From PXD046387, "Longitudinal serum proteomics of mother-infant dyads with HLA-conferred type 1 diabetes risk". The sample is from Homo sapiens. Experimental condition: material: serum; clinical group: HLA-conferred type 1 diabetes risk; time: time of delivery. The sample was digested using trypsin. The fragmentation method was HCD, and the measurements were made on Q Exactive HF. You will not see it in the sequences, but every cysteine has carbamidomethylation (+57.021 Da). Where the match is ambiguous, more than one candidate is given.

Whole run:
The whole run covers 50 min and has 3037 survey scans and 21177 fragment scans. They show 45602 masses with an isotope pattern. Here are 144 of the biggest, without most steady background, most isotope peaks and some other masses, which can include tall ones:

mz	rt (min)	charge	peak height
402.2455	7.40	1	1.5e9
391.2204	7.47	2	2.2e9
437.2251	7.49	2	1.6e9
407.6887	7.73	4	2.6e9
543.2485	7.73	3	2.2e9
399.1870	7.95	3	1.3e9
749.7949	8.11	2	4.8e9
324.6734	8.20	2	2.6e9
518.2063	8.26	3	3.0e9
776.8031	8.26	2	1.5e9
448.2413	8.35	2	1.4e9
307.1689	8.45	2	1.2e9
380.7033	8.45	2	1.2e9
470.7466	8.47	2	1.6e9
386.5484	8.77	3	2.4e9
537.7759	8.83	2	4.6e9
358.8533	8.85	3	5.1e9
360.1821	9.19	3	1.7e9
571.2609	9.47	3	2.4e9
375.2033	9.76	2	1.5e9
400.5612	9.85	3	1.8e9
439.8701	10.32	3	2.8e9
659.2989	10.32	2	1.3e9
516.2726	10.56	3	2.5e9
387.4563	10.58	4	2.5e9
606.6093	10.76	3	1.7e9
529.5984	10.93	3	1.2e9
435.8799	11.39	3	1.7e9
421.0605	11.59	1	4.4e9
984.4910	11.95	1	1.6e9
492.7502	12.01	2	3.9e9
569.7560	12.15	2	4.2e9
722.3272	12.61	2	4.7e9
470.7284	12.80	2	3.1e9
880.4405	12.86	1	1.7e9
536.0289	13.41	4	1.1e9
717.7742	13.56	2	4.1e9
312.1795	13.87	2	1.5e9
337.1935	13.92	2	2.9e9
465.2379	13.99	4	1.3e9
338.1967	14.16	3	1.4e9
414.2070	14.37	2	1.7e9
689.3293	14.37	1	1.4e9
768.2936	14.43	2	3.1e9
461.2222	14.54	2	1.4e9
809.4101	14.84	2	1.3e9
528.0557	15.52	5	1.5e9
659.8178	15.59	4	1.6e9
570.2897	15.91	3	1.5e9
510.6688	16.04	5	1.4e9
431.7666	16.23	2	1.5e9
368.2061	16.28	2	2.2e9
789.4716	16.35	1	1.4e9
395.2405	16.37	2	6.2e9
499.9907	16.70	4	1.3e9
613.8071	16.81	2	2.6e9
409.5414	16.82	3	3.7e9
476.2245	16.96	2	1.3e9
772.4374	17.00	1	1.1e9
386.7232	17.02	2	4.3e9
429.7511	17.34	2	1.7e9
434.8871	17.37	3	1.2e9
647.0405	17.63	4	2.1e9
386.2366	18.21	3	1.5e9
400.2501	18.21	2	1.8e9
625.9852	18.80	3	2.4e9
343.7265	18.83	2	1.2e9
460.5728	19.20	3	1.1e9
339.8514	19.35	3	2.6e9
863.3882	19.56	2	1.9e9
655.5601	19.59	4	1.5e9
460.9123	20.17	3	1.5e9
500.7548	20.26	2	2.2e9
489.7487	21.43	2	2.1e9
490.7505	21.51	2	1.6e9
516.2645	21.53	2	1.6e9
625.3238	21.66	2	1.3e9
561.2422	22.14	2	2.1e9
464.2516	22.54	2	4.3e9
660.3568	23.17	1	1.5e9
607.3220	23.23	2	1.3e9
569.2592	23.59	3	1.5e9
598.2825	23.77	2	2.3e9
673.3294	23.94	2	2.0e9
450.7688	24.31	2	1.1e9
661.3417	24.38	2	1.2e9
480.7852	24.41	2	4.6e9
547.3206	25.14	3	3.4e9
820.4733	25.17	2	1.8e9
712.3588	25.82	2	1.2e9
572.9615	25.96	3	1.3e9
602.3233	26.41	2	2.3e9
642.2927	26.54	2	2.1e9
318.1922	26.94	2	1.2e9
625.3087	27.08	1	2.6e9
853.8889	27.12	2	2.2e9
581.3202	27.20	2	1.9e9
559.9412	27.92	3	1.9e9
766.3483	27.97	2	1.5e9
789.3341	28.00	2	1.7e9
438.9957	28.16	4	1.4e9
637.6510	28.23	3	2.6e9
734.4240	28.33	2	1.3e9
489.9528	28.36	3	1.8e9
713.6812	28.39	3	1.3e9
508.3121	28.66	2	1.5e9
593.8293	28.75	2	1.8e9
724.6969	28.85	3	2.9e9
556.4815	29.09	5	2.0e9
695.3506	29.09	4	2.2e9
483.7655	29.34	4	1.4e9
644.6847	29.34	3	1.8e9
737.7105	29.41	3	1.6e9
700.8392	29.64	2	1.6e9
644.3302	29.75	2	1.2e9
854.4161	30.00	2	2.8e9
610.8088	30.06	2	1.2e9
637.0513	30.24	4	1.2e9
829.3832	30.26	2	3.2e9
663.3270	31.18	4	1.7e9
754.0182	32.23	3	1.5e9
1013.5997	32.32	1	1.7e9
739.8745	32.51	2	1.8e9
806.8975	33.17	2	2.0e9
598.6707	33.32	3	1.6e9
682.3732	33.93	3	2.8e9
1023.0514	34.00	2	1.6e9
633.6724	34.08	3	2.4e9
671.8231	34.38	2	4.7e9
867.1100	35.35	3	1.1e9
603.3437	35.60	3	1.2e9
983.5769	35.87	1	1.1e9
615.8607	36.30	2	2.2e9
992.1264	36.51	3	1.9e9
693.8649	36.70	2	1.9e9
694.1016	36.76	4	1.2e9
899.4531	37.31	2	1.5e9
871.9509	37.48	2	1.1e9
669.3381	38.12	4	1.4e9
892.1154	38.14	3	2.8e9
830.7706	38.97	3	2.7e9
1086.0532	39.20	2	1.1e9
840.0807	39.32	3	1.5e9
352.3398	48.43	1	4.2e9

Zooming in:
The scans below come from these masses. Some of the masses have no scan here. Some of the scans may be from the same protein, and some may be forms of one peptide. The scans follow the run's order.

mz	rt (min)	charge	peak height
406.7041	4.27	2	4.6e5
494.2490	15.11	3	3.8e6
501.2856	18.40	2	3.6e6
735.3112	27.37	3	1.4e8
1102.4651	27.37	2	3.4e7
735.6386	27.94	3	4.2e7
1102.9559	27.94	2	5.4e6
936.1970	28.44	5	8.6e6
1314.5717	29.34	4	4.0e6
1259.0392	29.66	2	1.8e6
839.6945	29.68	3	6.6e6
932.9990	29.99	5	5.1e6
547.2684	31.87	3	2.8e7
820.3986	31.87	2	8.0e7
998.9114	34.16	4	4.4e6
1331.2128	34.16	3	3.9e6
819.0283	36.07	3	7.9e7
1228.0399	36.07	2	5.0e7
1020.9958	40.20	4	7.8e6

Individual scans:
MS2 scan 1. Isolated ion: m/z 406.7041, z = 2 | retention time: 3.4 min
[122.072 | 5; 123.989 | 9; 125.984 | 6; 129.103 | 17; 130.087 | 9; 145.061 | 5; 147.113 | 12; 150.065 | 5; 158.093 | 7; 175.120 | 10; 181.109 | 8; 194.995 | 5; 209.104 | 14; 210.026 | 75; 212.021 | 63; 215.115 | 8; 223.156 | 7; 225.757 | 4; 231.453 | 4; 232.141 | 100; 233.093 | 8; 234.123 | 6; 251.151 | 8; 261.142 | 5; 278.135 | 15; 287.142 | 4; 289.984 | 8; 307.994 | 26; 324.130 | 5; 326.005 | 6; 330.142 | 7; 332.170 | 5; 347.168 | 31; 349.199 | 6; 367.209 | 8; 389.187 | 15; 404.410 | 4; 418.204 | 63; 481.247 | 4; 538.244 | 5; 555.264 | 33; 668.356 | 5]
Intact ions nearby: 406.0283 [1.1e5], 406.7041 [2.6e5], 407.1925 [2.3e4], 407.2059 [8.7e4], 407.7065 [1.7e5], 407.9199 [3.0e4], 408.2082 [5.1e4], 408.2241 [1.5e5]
Marked peaks: 175.120 [y1]; 232.141 [y2]; 347.168 [y3]; 418.204 [y4]; 555.264 [y5]; 278.135 [y5++]; 668.356 [y6]; 145.061 [b2]; 158.093 [y1-NH3]; 215.115 [y2-NH3]; 330.142 [y3-NH3]; 538.244 [y5-NH3]; 181.109 [int(HA-CO)]; 209.104 [int(HA)]; 223.156 [int(LH-CO)]; 251.151 [int(LH)]; 324.130 [int(HAN[Deamidated])]
Candidate sequences: {"GSLHAN[Deamidated]GR": "99%"}
Source protein: Ceruloplasmin (CP, P00450)

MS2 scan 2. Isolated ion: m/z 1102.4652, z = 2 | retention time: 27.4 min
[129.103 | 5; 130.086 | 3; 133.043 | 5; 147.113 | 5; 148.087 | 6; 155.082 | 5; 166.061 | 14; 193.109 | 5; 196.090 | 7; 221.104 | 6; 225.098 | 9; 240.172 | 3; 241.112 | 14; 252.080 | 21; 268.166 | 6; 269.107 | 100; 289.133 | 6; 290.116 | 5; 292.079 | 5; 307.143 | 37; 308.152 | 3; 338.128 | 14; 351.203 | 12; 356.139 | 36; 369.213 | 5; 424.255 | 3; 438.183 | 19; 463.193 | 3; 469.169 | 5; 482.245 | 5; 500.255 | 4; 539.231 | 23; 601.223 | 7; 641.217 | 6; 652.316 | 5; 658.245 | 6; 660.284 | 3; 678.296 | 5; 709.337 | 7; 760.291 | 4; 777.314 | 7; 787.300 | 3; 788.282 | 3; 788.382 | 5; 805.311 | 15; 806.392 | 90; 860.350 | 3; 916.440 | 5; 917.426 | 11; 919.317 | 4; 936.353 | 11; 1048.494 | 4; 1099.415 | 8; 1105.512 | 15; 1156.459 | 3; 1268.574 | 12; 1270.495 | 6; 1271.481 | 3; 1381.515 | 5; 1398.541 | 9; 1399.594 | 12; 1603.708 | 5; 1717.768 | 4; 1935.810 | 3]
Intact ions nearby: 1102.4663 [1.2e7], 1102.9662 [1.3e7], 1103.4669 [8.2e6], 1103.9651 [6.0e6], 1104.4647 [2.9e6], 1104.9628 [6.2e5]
Marked peaks: 147.113 [y1]; 307.143 [y2]; 438.183 [y3]; 539.231 [y4]; 652.316 [y5]; 709.337 [y6]; 806.392 [y7]; 1048.494 [y9]; 1105.512 [y10]; 1268.574 [y11]; 1603.708 [y14]; 1935.810 [y17]; 269.107 [b2]; 356.139 [b3]; 601.223 [b5]; 658.245 [b6]; 805.311 [b7]; 936.353 [b8]; 1099.415 [b9]; 1398.541 [b12]; 129.103 [y1-H2O]; 130.086 [y1-NH3]; 289.133 [y2-H2O]; 290.116 [y2-NH3]; 788.382 [y7-H2O]; 916.440 [y8-H2O]; 917.426 [y8-NH3]; 338.128 [b3-H2O]; 469.169 [b4-H2O]; 641.217 [b6-NH3]; 787.300 [b7-H2O]; 788.282 [b7-NH3]; 1381.515 [b12-NH3]; 241.112 [a2]; 777.314 [a7]; 155.082 [int(PG)]; 225.098 [int(HS)]; 268.166 [int(PGL)]; 292.079 [int(MC)]; 369.213 [int(PGLT)]; 463.193 [int(YGNQ)]; 500.255 [int(PGLTM)]; 660.284 [int(PGLTMC)]; 133.043 [imm(C(cam))]
Candidate sequences: {"MHSMNGFMYGNQPGLTMCK": "99%"}
Source protein: Ceruloplasmin (CP, P00450)

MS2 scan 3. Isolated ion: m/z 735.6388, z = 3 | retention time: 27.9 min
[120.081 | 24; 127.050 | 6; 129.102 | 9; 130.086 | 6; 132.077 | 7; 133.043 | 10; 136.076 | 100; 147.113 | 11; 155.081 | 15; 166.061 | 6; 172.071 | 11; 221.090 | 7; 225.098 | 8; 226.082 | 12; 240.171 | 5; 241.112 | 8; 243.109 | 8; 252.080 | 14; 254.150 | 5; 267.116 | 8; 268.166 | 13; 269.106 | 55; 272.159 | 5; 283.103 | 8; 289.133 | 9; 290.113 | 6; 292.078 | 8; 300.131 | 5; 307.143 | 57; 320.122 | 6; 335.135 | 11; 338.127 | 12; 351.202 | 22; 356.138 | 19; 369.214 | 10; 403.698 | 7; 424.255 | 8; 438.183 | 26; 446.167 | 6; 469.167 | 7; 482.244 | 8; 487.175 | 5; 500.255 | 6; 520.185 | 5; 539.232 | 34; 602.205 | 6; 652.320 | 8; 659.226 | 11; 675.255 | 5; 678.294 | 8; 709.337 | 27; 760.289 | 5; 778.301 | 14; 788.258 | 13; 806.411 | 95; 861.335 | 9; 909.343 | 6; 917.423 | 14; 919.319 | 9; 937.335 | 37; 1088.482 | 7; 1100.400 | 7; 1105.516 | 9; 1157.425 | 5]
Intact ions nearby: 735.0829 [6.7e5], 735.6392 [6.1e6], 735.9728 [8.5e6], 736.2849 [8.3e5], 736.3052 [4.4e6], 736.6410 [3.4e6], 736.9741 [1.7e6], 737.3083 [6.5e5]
Relative to scan 2, the neutral mass is about 0.98 Da heavier. Recurring here: that scan's b3, y1, y2, y3, y4, y5, y6 and y10. Shifted by that mass: scan 2's b5 to 602.205, b6 to 659.226, b8 to 937.335, b9 to 1100.400.
Marked peaks: 147.113 [y1]; 307.143 [y2]; 438.183 [y3]; 539.232 [y4]; 652.320 [y5]; 709.337 [y6]; 403.698 [y7++]; 1105.516 [y10]; 269.106 [b2]; 356.138 [b3]; 487.175 [b4]; 602.205 [b5]; 659.226 [b6]; 937.335 [b8]; 469.167 [b8++]; 1100.400 [b9]; 1157.425 [b10]; 129.102 [y1-H2O]; 130.086 [y1-NH3]; 289.133 [y2-H2O]; 290.113 [y2-NH3]; 917.423 [y8-NH3]; 1088.482 [y10-NH3]; 338.127 [b3-H2O]; 919.319 [b8-H2O]; 241.112 [a2]; 909.343 [a8]; 155.081 [int(PG)]; 172.071 [int(GN)]; 221.090 [int(YG)]; 225.098 [int(HS)]; 243.109 [int(NQ)]; 254.150 [int(GLT-H2O)]; 268.166 [int(PGL)]; 272.159 [int(GLT)]; 292.078 [int(MC)]; 300.131 [int(GNQ)]; 320.122 [int(N[Deamidated]GF)]; 335.135 [int(YGN)]; 369.214 [int(PGLT)]; 500.255 [int(PGLTM)]; 120.081 [imm(F)]; 133.043 [imm(C(cam))]; 136.076 [imm(Y)]
Candidate sequences: {"MHSMN[Deamidated]GFMYGNQPGLTMCK": "99%"}
Source protein: Ceruloplasmin (CP, P00450)

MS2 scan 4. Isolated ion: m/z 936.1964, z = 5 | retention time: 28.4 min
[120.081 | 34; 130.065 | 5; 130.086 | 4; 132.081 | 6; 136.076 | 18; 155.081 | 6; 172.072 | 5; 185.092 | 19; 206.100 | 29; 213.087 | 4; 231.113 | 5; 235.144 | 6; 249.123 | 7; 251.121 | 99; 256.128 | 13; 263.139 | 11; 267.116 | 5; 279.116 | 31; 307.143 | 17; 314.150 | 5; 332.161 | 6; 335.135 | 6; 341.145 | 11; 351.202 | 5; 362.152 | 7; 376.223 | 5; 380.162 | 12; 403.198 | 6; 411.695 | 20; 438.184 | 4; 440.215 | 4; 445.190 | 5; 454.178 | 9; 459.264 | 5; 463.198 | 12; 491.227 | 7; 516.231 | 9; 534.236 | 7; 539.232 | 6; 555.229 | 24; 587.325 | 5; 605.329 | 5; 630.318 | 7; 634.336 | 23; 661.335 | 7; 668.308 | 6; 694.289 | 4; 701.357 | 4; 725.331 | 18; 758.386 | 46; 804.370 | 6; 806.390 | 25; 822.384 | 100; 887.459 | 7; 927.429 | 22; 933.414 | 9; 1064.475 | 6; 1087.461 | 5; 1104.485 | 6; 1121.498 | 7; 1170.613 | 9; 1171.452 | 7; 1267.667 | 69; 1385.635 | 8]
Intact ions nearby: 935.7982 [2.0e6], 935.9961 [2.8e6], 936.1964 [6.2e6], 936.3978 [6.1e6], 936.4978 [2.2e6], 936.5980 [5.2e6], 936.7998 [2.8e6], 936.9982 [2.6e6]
Marked peaks: 307.143 [y2]; 454.178 [y3]; 555.229 [y4]; 668.308 [y5]; 725.331 [y6]; 822.384 [y7]; 411.695 [y7++]; 1064.475 [y9]; 1121.498 [y10]; 279.116 [b2]; 380.162 [b3]; 130.086 [y1-NH3]; 491.227 [y4-CH4SO]; 661.335 [y6-CH4SO]; 758.386 [y7-CH4SO]; 804.370 [y7-H2O]; 933.414 [y8-NH3]; 1104.485 [y10-NH3]; 362.152 [b3-H2O]; 463.198 [b4-H2O]; 534.236 [b5-H2O]; 251.121 [a2]; 155.081 [int(PG)]; 172.072 [int(GN)]; 185.092 [int(PD-CO)]; 213.087 [int(PD)]; 231.113 [int(FT-H2O)]; 249.123 [int(FT)]; 335.135 [int(YGN)]; 341.145 [int(PDQ)]; 440.215 [int(PDQV)]; 120.081 [imm(F)]; 136.076 [imm(Y)]
Candidate sequences: {"MFTTAPDQVDKEDEDFQESNKMHSMN[Deamidated]GFMYGNQPGLTM[Oxidation]CK with an M+1 precursor": "65%", "MFTTAPDQVDKEDEDFQESN[Deamidated]KMHSMNGFMYGNQPGLTM[Oxidation]CK with an M+1 precursor": "10%"}
Source protein: Ceruloplasmin (CP, P00450), if the peptide is right

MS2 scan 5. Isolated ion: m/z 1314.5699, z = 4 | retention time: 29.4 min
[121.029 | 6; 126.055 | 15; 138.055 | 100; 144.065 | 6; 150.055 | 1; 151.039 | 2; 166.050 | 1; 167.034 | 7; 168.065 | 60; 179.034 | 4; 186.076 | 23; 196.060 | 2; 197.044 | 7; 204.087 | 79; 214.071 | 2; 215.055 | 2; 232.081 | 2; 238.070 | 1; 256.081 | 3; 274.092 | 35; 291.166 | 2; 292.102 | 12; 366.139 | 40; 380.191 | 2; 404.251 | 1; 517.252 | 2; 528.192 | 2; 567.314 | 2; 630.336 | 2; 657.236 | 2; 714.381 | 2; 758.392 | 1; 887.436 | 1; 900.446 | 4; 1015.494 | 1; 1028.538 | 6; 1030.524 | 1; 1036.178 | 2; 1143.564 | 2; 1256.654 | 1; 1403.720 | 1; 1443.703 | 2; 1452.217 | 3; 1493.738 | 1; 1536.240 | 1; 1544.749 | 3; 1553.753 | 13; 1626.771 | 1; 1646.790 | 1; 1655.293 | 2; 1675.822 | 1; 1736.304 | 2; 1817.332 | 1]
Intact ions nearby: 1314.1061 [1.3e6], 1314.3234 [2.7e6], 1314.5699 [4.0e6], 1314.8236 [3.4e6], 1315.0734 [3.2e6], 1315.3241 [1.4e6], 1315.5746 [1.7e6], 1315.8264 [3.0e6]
Marked peaks: 291.166 [y3]; 404.251 [y4]; 567.314 [y5]; 714.381 [y6]; 900.446 [y8]; 1028.538 [y9]; 1143.564 [y10]; 1256.654 [y11]; 1403.720 [y12]; 1675.822 [y15]; 380.191 [b3]; 517.252 [b4]; 630.336 [b5]; 758.392 [b6]; 887.436 [b7]; 1015.494 [b8]; 138.055 [HexNAc fragment]; 144.065 [HexNAc fragment]; 168.065 [HexNAc-2H2O]; 186.076 [HexNAc-H2O]; 204.087 [HexNAc]; 274.092 [NeuAc-H2O]; 292.102 [NeuAc]; 366.139 [HexHexNAc]; 528.192 [Hex2HexNAc]; 657.236 [HexHexNAcNeuAc]; 1036.178 [Y1+++]; 1452.217 [Y0++]; 1553.753 [Y1++]; 1626.771 [Y1+Fuc++]; 1655.293 [Y2++]; 1736.304 [Y3++]; 1817.332 [Y4++]
Candidate sequences: {"ELHHLQEQN[Glycan:HexNAc4Hex5Fuc1NeuAc2]VSNAFLDKGEFYIGSK with an M+1 precursor": "90%"}
Source protein: Ceruloplasmin (CP, P00450)

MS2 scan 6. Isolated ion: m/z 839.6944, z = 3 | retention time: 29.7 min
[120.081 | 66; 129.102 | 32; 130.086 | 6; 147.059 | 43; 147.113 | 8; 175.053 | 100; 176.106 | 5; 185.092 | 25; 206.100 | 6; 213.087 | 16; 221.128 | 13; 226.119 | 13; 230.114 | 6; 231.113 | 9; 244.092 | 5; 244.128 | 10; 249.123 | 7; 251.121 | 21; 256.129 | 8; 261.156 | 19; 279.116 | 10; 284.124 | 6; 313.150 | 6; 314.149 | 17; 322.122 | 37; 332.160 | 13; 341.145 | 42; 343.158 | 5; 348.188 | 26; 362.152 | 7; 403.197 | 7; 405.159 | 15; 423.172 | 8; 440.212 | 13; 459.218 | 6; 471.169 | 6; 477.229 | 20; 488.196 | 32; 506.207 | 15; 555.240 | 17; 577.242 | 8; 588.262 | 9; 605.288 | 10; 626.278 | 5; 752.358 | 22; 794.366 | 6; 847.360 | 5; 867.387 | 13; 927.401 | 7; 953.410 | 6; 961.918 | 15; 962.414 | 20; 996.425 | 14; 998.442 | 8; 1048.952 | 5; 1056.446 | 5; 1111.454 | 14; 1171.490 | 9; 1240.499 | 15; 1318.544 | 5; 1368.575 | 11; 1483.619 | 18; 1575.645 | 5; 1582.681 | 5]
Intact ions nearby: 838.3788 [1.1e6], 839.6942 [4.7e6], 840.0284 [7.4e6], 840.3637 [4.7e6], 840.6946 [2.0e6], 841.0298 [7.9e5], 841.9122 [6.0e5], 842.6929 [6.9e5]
Marked peaks: 147.113 [y1]; 261.156 [y2]; 348.188 [y3]; 477.229 [y4]; 605.288 [y5]; 752.358 [y6]; 867.387 [y7]; 996.425 [y8]; 1111.454 [y9]; 1240.499 [y10]; 1483.619 [y12]; 1582.681 [y13]; 961.918 [y16++]; 175.053 [b1]; 322.122 [b2]; 423.172 [b3]; 129.102 [y1-H2O]; 130.086 [y1-NH3]; 244.128 [y2-NH3]; 459.218 [y4-H2O]; 230.114 [y4-H2O++]; 588.262 [y5-NH3]; 847.360 [y14-NH3++]; 953.410 [y16-NH3++]; 405.159 [b3-H2O]; 506.207 [b4-H2O]; 577.242 [b5-H2O]; 147.059 [a1]; 185.092 [int(PD-CO)]; 213.087 [int(PD)]; 221.128 [int(FT-CO)]; 231.113 [int(FT-H2O)]; 244.092 [int(DQ)]; 249.123 [int(FT)]; 284.124 [int(APD)]; 341.145 [int(PDQ)]; 343.158 [int(DQV)]; 440.212 [int(PDQV)]; 488.196 [int(DKED)]; 555.240 [int(PDQVD)]; 120.081 [imm(F)]; 962.414 [y16++ isotope]
Candidate sequences: {"[Carbamyl]-MFTTAPDQVDKEDEDFQESNK": "90%"}
Source protein: Ceruloplasmin (CP, P00450)

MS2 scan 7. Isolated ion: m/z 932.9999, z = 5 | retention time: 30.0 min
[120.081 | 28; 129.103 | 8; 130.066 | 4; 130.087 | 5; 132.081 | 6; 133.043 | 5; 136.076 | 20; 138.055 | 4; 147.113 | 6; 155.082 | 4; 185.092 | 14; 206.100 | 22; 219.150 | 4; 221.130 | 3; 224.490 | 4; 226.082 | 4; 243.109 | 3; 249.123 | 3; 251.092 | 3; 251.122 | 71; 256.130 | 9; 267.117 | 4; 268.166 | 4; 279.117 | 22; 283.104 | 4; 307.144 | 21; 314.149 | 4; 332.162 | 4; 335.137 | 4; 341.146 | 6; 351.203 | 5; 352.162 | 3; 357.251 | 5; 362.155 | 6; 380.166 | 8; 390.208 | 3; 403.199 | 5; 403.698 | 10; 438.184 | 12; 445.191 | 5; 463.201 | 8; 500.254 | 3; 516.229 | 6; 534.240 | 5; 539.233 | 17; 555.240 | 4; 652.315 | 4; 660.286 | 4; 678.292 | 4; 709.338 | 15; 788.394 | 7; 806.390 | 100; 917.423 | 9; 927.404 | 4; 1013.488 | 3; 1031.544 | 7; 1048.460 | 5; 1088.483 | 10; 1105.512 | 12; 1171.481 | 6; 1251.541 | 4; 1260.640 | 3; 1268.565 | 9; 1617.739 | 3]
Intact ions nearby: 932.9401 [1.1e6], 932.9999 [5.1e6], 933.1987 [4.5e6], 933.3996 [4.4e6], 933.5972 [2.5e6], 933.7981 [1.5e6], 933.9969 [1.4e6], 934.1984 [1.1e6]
Marked peaks: 147.113 [y1]; 307.144 [y2]; 438.184 [y3]; 539.233 [y4]; 652.315 [y5]; 709.338 [y6]; 806.390 [y7]; 403.698 [y7++]; 1105.512 [y10]; 279.117 [b2]; 380.166 [b3]; 129.103 [y1-H2O]; 130.087 [y1-NH3]; 917.423 [y8-NH3]; 1251.541 [y11-NH3]; 362.155 [b3-H2O]; 463.201 [b4-H2O]; 534.240 [b5-H2O]; 251.122 [a2]; 155.082 [int(PG)]; 221.130 [int(FT-CO)]; 243.109 [int(NQ)]; 249.123 [int(FT)]; 268.166 [int(PGL)]; 335.137 [int(YGN)]; 341.146 [int(PDQ)]; 403.199 [int(GLTM)]; 500.254 [int(PGLTM)]; 555.240 [int(PDQVD)]; 660.286 [int(PGLTMC)]; 120.081 [imm(F)]; 133.043 [imm(C(cam))]; 136.076 [imm(Y)]
Candidate sequences: {"MFTTAPDQVDKEDEDFQESNKMHSMNGFMYGNQPGLTMCK with an M+2 precursor": "55%", "MFTTAPDQVDKEDEDFQESNKMHSMN[Deamidated]GFMYGNQPGLTMCK with an M+1 precursor": "25%", "MFTTAPDQ[Deamidated]VDKEDEDFQESNKMHSMNGFMYGNQPGLTMCK with an M+1 precursor": "5%"}
Deamidation and a 13C precursor both add about 1 Da.
Source protein: Ceruloplasmin (CP, P00450)

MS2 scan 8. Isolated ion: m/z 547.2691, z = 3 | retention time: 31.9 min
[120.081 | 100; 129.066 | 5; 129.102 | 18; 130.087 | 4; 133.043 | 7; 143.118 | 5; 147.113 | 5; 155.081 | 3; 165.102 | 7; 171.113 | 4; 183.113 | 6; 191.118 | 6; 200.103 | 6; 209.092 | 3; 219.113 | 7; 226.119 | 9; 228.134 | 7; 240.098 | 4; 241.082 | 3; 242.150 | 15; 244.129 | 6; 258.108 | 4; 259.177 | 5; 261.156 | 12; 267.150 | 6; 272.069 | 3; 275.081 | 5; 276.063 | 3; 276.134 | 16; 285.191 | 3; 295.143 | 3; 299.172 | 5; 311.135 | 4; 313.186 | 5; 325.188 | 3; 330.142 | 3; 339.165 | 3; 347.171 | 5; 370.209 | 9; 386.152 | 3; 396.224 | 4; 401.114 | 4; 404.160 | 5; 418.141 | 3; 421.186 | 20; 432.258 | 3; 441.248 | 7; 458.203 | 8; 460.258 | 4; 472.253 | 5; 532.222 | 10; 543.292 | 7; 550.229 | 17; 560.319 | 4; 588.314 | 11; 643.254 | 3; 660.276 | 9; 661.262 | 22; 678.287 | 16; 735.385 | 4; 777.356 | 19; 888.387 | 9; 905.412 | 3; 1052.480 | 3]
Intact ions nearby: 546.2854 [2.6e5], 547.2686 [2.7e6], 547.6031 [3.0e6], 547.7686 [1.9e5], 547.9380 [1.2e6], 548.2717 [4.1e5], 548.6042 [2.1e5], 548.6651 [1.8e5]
Marked peaks: 147.113 [y1]; 261.156 [y2]; 421.186 [y3]; 550.229 [y4]; 678.287 [y5]; 777.356 [y6]; 905.412 [y7]; 1052.480 [y8]; 129.066 [b2]; 242.150 [b3]; 370.209 [b4]; 441.248 [b5]; 588.314 [b6]; 735.385 [b7]; 129.102 [y1-H2O]; 130.087 [y1-NH3]; 244.129 [y2-NH3]; 404.160 [y3-NH3]; 532.222 [y4-H2O]; 660.276 [y5-H2O]; 661.262 [y5-NH3]; 888.387 [y7-NH3]; 560.319 [a6]; 143.118 [int(GL-CO)]; 171.113 [int(GL)]; 191.118 [int(AF-CO)]; 200.103 [int(QA)]; 219.113 [int(AF)]; 228.134 [int(QV)]; 240.098 [int(QE-H2O)]; 258.108 [int(QE)]; 267.150 [int(FF-CO)]; 275.081 [int(CN)]; 276.134 [int(FQ)]; 295.143 [int(FF)]; 299.172 [int(GLQ)]; 313.186 [int(LQA)]; 347.171 [int(QAF)]; 418.141 [int(QEC)]; 460.258 [int(LQAF)]; 120.081 [imm(F)]; 133.043 [imm(C(cam))]
Candidate sequences: {"AGLQAFFQVQECNK": "99%"}
Source protein: Ceruloplasmin (CP, P00450)

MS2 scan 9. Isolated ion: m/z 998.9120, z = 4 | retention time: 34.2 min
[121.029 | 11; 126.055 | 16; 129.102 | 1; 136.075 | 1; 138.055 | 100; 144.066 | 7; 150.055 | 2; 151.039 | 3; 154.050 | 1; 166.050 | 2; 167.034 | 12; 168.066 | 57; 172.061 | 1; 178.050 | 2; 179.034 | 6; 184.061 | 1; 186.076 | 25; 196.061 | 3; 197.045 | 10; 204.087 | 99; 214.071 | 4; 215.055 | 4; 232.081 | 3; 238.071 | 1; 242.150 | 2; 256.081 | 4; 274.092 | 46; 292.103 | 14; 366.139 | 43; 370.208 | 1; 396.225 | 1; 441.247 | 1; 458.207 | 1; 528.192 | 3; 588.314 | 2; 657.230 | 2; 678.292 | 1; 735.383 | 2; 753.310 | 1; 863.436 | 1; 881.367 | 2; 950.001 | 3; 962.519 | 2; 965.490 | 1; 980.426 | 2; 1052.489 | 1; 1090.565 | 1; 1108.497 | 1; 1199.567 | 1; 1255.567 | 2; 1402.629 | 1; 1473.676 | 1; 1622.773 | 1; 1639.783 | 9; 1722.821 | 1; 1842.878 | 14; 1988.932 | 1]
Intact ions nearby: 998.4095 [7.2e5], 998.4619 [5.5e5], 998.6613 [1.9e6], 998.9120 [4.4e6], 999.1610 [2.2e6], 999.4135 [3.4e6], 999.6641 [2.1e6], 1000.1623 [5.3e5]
Marked peaks: 678.292 [y5]; 1052.489 [y8]; 1199.567 [y9]; 242.150 [b3]; 370.208 [b4]; 441.247 [b5]; 588.314 [b6]; 735.383 [b7]; 863.436 [b8]; 962.519 [b9]; 1090.565 [b10]; 129.102 [y1-H2O]; 138.055 [HexNAc fragment]; 144.066 [HexNAc fragment]; 168.066 [HexNAc-2H2O]; 186.076 [HexNAc-H2O]; 204.087 [HexNAc]; 274.092 [NeuAc-H2O]; 292.103 [NeuAc]; 366.139 [HexHexNAc]; 528.192 [Hex2HexNAc]; 657.230 [HexHexNAcNeuAc]; 1639.783 [Y0]; 1842.878 [Y1]; 1988.932 [Y1+Fuc]
Candidate sequences: {"AGLQAFFQVQECN[Glycan:HexNAc4Hex5Fuc1NeuAc2]K with an M+2 precursor": "90%"}
Source protein: Ceruloplasmin (CP, P00450)

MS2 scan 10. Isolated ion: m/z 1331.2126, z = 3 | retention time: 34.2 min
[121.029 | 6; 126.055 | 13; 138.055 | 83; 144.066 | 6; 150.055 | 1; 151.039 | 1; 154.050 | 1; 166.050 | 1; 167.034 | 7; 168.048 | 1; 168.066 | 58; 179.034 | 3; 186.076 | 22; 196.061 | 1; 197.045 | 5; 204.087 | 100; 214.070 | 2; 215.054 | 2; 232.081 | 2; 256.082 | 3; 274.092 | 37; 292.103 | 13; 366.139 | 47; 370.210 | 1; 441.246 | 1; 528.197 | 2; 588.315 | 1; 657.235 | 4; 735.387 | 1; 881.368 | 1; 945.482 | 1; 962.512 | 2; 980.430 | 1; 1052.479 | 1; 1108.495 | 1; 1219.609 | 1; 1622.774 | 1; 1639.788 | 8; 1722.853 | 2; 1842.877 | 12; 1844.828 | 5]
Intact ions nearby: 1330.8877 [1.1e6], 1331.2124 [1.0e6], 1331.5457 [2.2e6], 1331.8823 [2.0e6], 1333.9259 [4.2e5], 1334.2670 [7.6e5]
Marked peaks: 1052.479 [y8]; 370.210 [b4]; 441.246 [b5]; 588.315 [b6]; 735.387 [b7]; 962.512 [b9]; 1219.609 [b11]; 945.482 [b9-NH3]; 138.055 [HexNAc fragment]; 144.066 [HexNAc fragment]; 168.066 [HexNAc-2H2O]; 186.076 [HexNAc-H2O]; 204.087 [HexNAc]; 274.092 [NeuAc-H2O]; 292.103 [NeuAc]; 366.139 [HexHexNAc]; 528.197 [Hex2HexNAc]; 657.235 [HexHexNAcNeuAc]; 1639.788 [Y0]; 1842.877 [Y1]
Candidate sequences: {"AGLQAFFQVQECNK carrying about 2352 Da of N-glycan of unsettled composition": "90%"}
Source protein: Ceruloplasmin (CP, P00450)

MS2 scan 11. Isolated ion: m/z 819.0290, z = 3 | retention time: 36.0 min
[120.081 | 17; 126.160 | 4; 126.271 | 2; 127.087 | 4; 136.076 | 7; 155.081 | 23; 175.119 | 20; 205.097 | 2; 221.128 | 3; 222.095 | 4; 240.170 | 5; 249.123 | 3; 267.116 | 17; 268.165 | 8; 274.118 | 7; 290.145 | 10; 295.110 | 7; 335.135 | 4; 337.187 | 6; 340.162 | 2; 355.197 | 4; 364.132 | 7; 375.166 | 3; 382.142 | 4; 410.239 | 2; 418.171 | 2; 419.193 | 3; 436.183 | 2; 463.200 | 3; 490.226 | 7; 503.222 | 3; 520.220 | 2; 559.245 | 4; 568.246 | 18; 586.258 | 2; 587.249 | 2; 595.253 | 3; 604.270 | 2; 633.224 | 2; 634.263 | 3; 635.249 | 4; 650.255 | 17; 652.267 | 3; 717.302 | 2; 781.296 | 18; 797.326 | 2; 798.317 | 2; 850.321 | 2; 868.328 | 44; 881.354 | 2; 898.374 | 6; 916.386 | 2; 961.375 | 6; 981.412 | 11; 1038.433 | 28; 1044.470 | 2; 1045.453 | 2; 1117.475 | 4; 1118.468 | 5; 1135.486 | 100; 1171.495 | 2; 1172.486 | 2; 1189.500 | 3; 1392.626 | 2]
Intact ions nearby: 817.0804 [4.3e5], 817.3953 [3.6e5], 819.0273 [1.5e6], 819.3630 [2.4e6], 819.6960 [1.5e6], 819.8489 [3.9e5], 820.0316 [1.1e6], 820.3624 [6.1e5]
Marked peaks: 175.119 [y1]; 290.145 [y2]; 490.226 [y4]; 650.255 [y5]; 781.296 [y6]; 868.328 [y7]; 981.412 [y8]; 1038.433 [y9]; 1135.486 [y10]; 568.246 [y10++]; 1392.626 [y13]; 295.110 [b2]; 382.142 [b3]; 595.253 [b5]; 916.386 [b8]; 633.224 [y5-NH3]; 850.321 [y7-H2O]; 1117.475 [y10-H2O]; 1118.468 [y10-NH3]; 559.245 [y10-H2O++]; 364.132 [b3-H2O]; 463.200 [b4-H2O]; 634.263 [b6-H2O]; 635.249 [b6-NH3]; 797.326 [b7-H2O]; 798.317 [b7-NH3]; 898.374 [b8-H2O]; 1189.500 [b11-H2O]; 267.116 [a2]; 127.087 [int(PG-CO)]; 155.081 [int(PG)]; 205.097 [int(FG)]; 221.128 [int(TF-CO)]; 249.123 [int(TF)]; 268.165 [int(LPG)]; 335.135 [int(NGY)]; 355.197 [int(GSLP)]; 436.183 [int(NGYT)]; 120.081 [imm(F)]; 136.076 [imm(Y)]
Candidate sequences: {"MYSVNGYTFGSLPGLSMCAEDR": "99%"}
Source protein: Ceruloplasmin (CP, P00450)

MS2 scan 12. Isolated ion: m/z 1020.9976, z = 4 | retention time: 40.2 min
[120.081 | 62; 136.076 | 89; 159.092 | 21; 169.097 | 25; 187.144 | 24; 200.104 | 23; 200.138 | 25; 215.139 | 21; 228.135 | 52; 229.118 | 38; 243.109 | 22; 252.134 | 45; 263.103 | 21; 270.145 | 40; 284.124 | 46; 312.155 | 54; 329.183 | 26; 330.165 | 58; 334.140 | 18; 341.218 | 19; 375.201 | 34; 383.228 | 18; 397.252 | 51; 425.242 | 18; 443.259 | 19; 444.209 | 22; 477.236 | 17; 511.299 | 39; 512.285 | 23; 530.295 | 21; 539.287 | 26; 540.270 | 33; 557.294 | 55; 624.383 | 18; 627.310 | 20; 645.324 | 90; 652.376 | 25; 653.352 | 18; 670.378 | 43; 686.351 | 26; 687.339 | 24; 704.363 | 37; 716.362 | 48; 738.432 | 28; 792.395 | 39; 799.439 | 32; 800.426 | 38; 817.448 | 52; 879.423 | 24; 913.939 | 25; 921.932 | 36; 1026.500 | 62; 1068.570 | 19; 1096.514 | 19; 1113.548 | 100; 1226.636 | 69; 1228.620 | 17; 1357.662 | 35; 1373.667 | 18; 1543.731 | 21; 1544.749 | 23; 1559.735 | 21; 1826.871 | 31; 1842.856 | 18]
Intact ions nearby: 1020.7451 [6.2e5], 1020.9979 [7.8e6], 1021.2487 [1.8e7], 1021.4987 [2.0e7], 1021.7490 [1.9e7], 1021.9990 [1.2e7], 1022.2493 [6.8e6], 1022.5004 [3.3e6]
Marked peaks: 397.252 [y3]; 511.299 [y4]; 624.383 [y5]; 738.432 [y6]; 1026.500 [y8]; 1113.548 [y9]; 1226.636 [y10]; 1373.667 [y11]; 687.339 [y11++]; 1559.735 [y12]; 1842.856 [y15]; 921.932 [y15++]; 229.118 [b2]; 330.165 [b3]; 443.259 [b4]; 557.294 [b5]; 670.378 [b6]; 817.448 [b7]; 1826.871 [b16]; 1096.514 [y9-NH3]; 312.155 [b3-H2O]; 425.242 [b4-H2O]; 539.287 [b5-H2O]; 540.270 [b5-NH3]; 652.376 [b6-H2O]; 653.352 [b6-NH3]; 799.439 [b7-H2O]; 800.426 [b7-NH3]; 1068.570 [b10-H2O]; 169.097 [int(PA)]; 187.144 [int(TI-CO)]; 200.104 [int(AQ)]; 200.138 [int(IN-CO)]; 215.139 [int(TI)]; 228.135 [int(IN)]; 243.109 [int(QN)]; 252.134 [int(PAT-H2O)]; 263.103 [int(FD)]; 270.145 [int(PAT)]; 284.124 [int(PGE)]; 329.183 [int(TIN)]; 334.140 [int(FDA)]; 341.218 [int(INL)]; 375.201 [int(NLF)]; 383.228 [int(PATL)]; 444.209 [int(DTIN)]; 477.236 [int(TLFD)]; 530.295 [int(PATLF)]; 645.324 [int(PATLFD)]; 120.081 [imm(F)]; 136.076 [imm(Y)]; 159.092 [imm(W)]
Candidate sequences: {"IDTINLFPATLFDAYMVAQNPGEWM[Oxidation]LSCQNLNHLK": "85%", "IDTINLFPATLFDAYM[Oxidation]VAQNPGEWMLSCQNLNHLK": "15%"}
These differ only in where the modification sits.
Source protein: Ceruloplasmin (CP, P00450)

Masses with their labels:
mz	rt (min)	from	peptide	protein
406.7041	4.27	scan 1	GSLHAN[Deamidated]GR	CP
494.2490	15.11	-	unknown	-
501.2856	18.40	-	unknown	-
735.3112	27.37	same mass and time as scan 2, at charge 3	MHSMNGFMYGNQPGLTMCK	CP
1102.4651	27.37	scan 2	MHSMNGFMYGNQPGLTMCK	CP
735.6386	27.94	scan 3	MHSMN[Deamidated]GFMYGNQPGLTMCK	CP
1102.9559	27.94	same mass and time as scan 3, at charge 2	MHSMN[Deamidated]GFMYGNQPGLTMCK	CP
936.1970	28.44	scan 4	MFTTAPDQVDKEDEDFQESNKMHSMN[Deamidated]GFMYGNQPGLTM[Oxidation]CK with an M+1 precursor (uncertain)	CP, if the peptide is right
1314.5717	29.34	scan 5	ELHHLQEQN[Glycan:HexNAc4Hex5Fuc1NeuAc2]VSNAFLDKGEFYIGSK with an M+1 precursor	CP
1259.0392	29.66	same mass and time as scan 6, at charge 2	[Carbamyl]-MFTTAPDQVDKEDEDFQESNK	CP
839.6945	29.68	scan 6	[Carbamyl]-MFTTAPDQVDKEDEDFQESNK	CP
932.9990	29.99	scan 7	MFTTAPDQVDKEDEDFQESNKMHSMNGFMYGNQPGLTMCK with an M+2 precursor (uncertain)	CP
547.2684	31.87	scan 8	AGLQAFFQVQECNK	CP
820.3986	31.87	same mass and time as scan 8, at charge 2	AGLQAFFQVQECNK	CP
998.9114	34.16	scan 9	AGLQAFFQVQECN[Glycan:HexNAc4Hex5Fuc1NeuAc2]K with an M+2 precursor	CP
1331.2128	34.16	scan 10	AGLQAFFQVQECNK, glycosylated (about 2352 Da of glycan, composition uncertain)	CP
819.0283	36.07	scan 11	MYSVNGYTFGSLPGLSMCAEDR	CP
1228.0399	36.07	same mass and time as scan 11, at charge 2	MYSVNGYTFGSLPGLSMCAEDR	CP
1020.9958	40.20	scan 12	IDTINLFPATLFDAYMVAQNPGEWM[Oxidation]LSCQNLNHLK (site uncertain)	CP

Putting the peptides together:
- Scans 1, 2, 3, 5, 6, 7, 8, 9, 10, 11 and 12: 8 peptides of Ceruloplasmin (CP, P00450). These scans cover residues 259-280, 311-359, 563-570, 599-638 and 754-778 of its 1065 residues. Scan 4 may belong here too.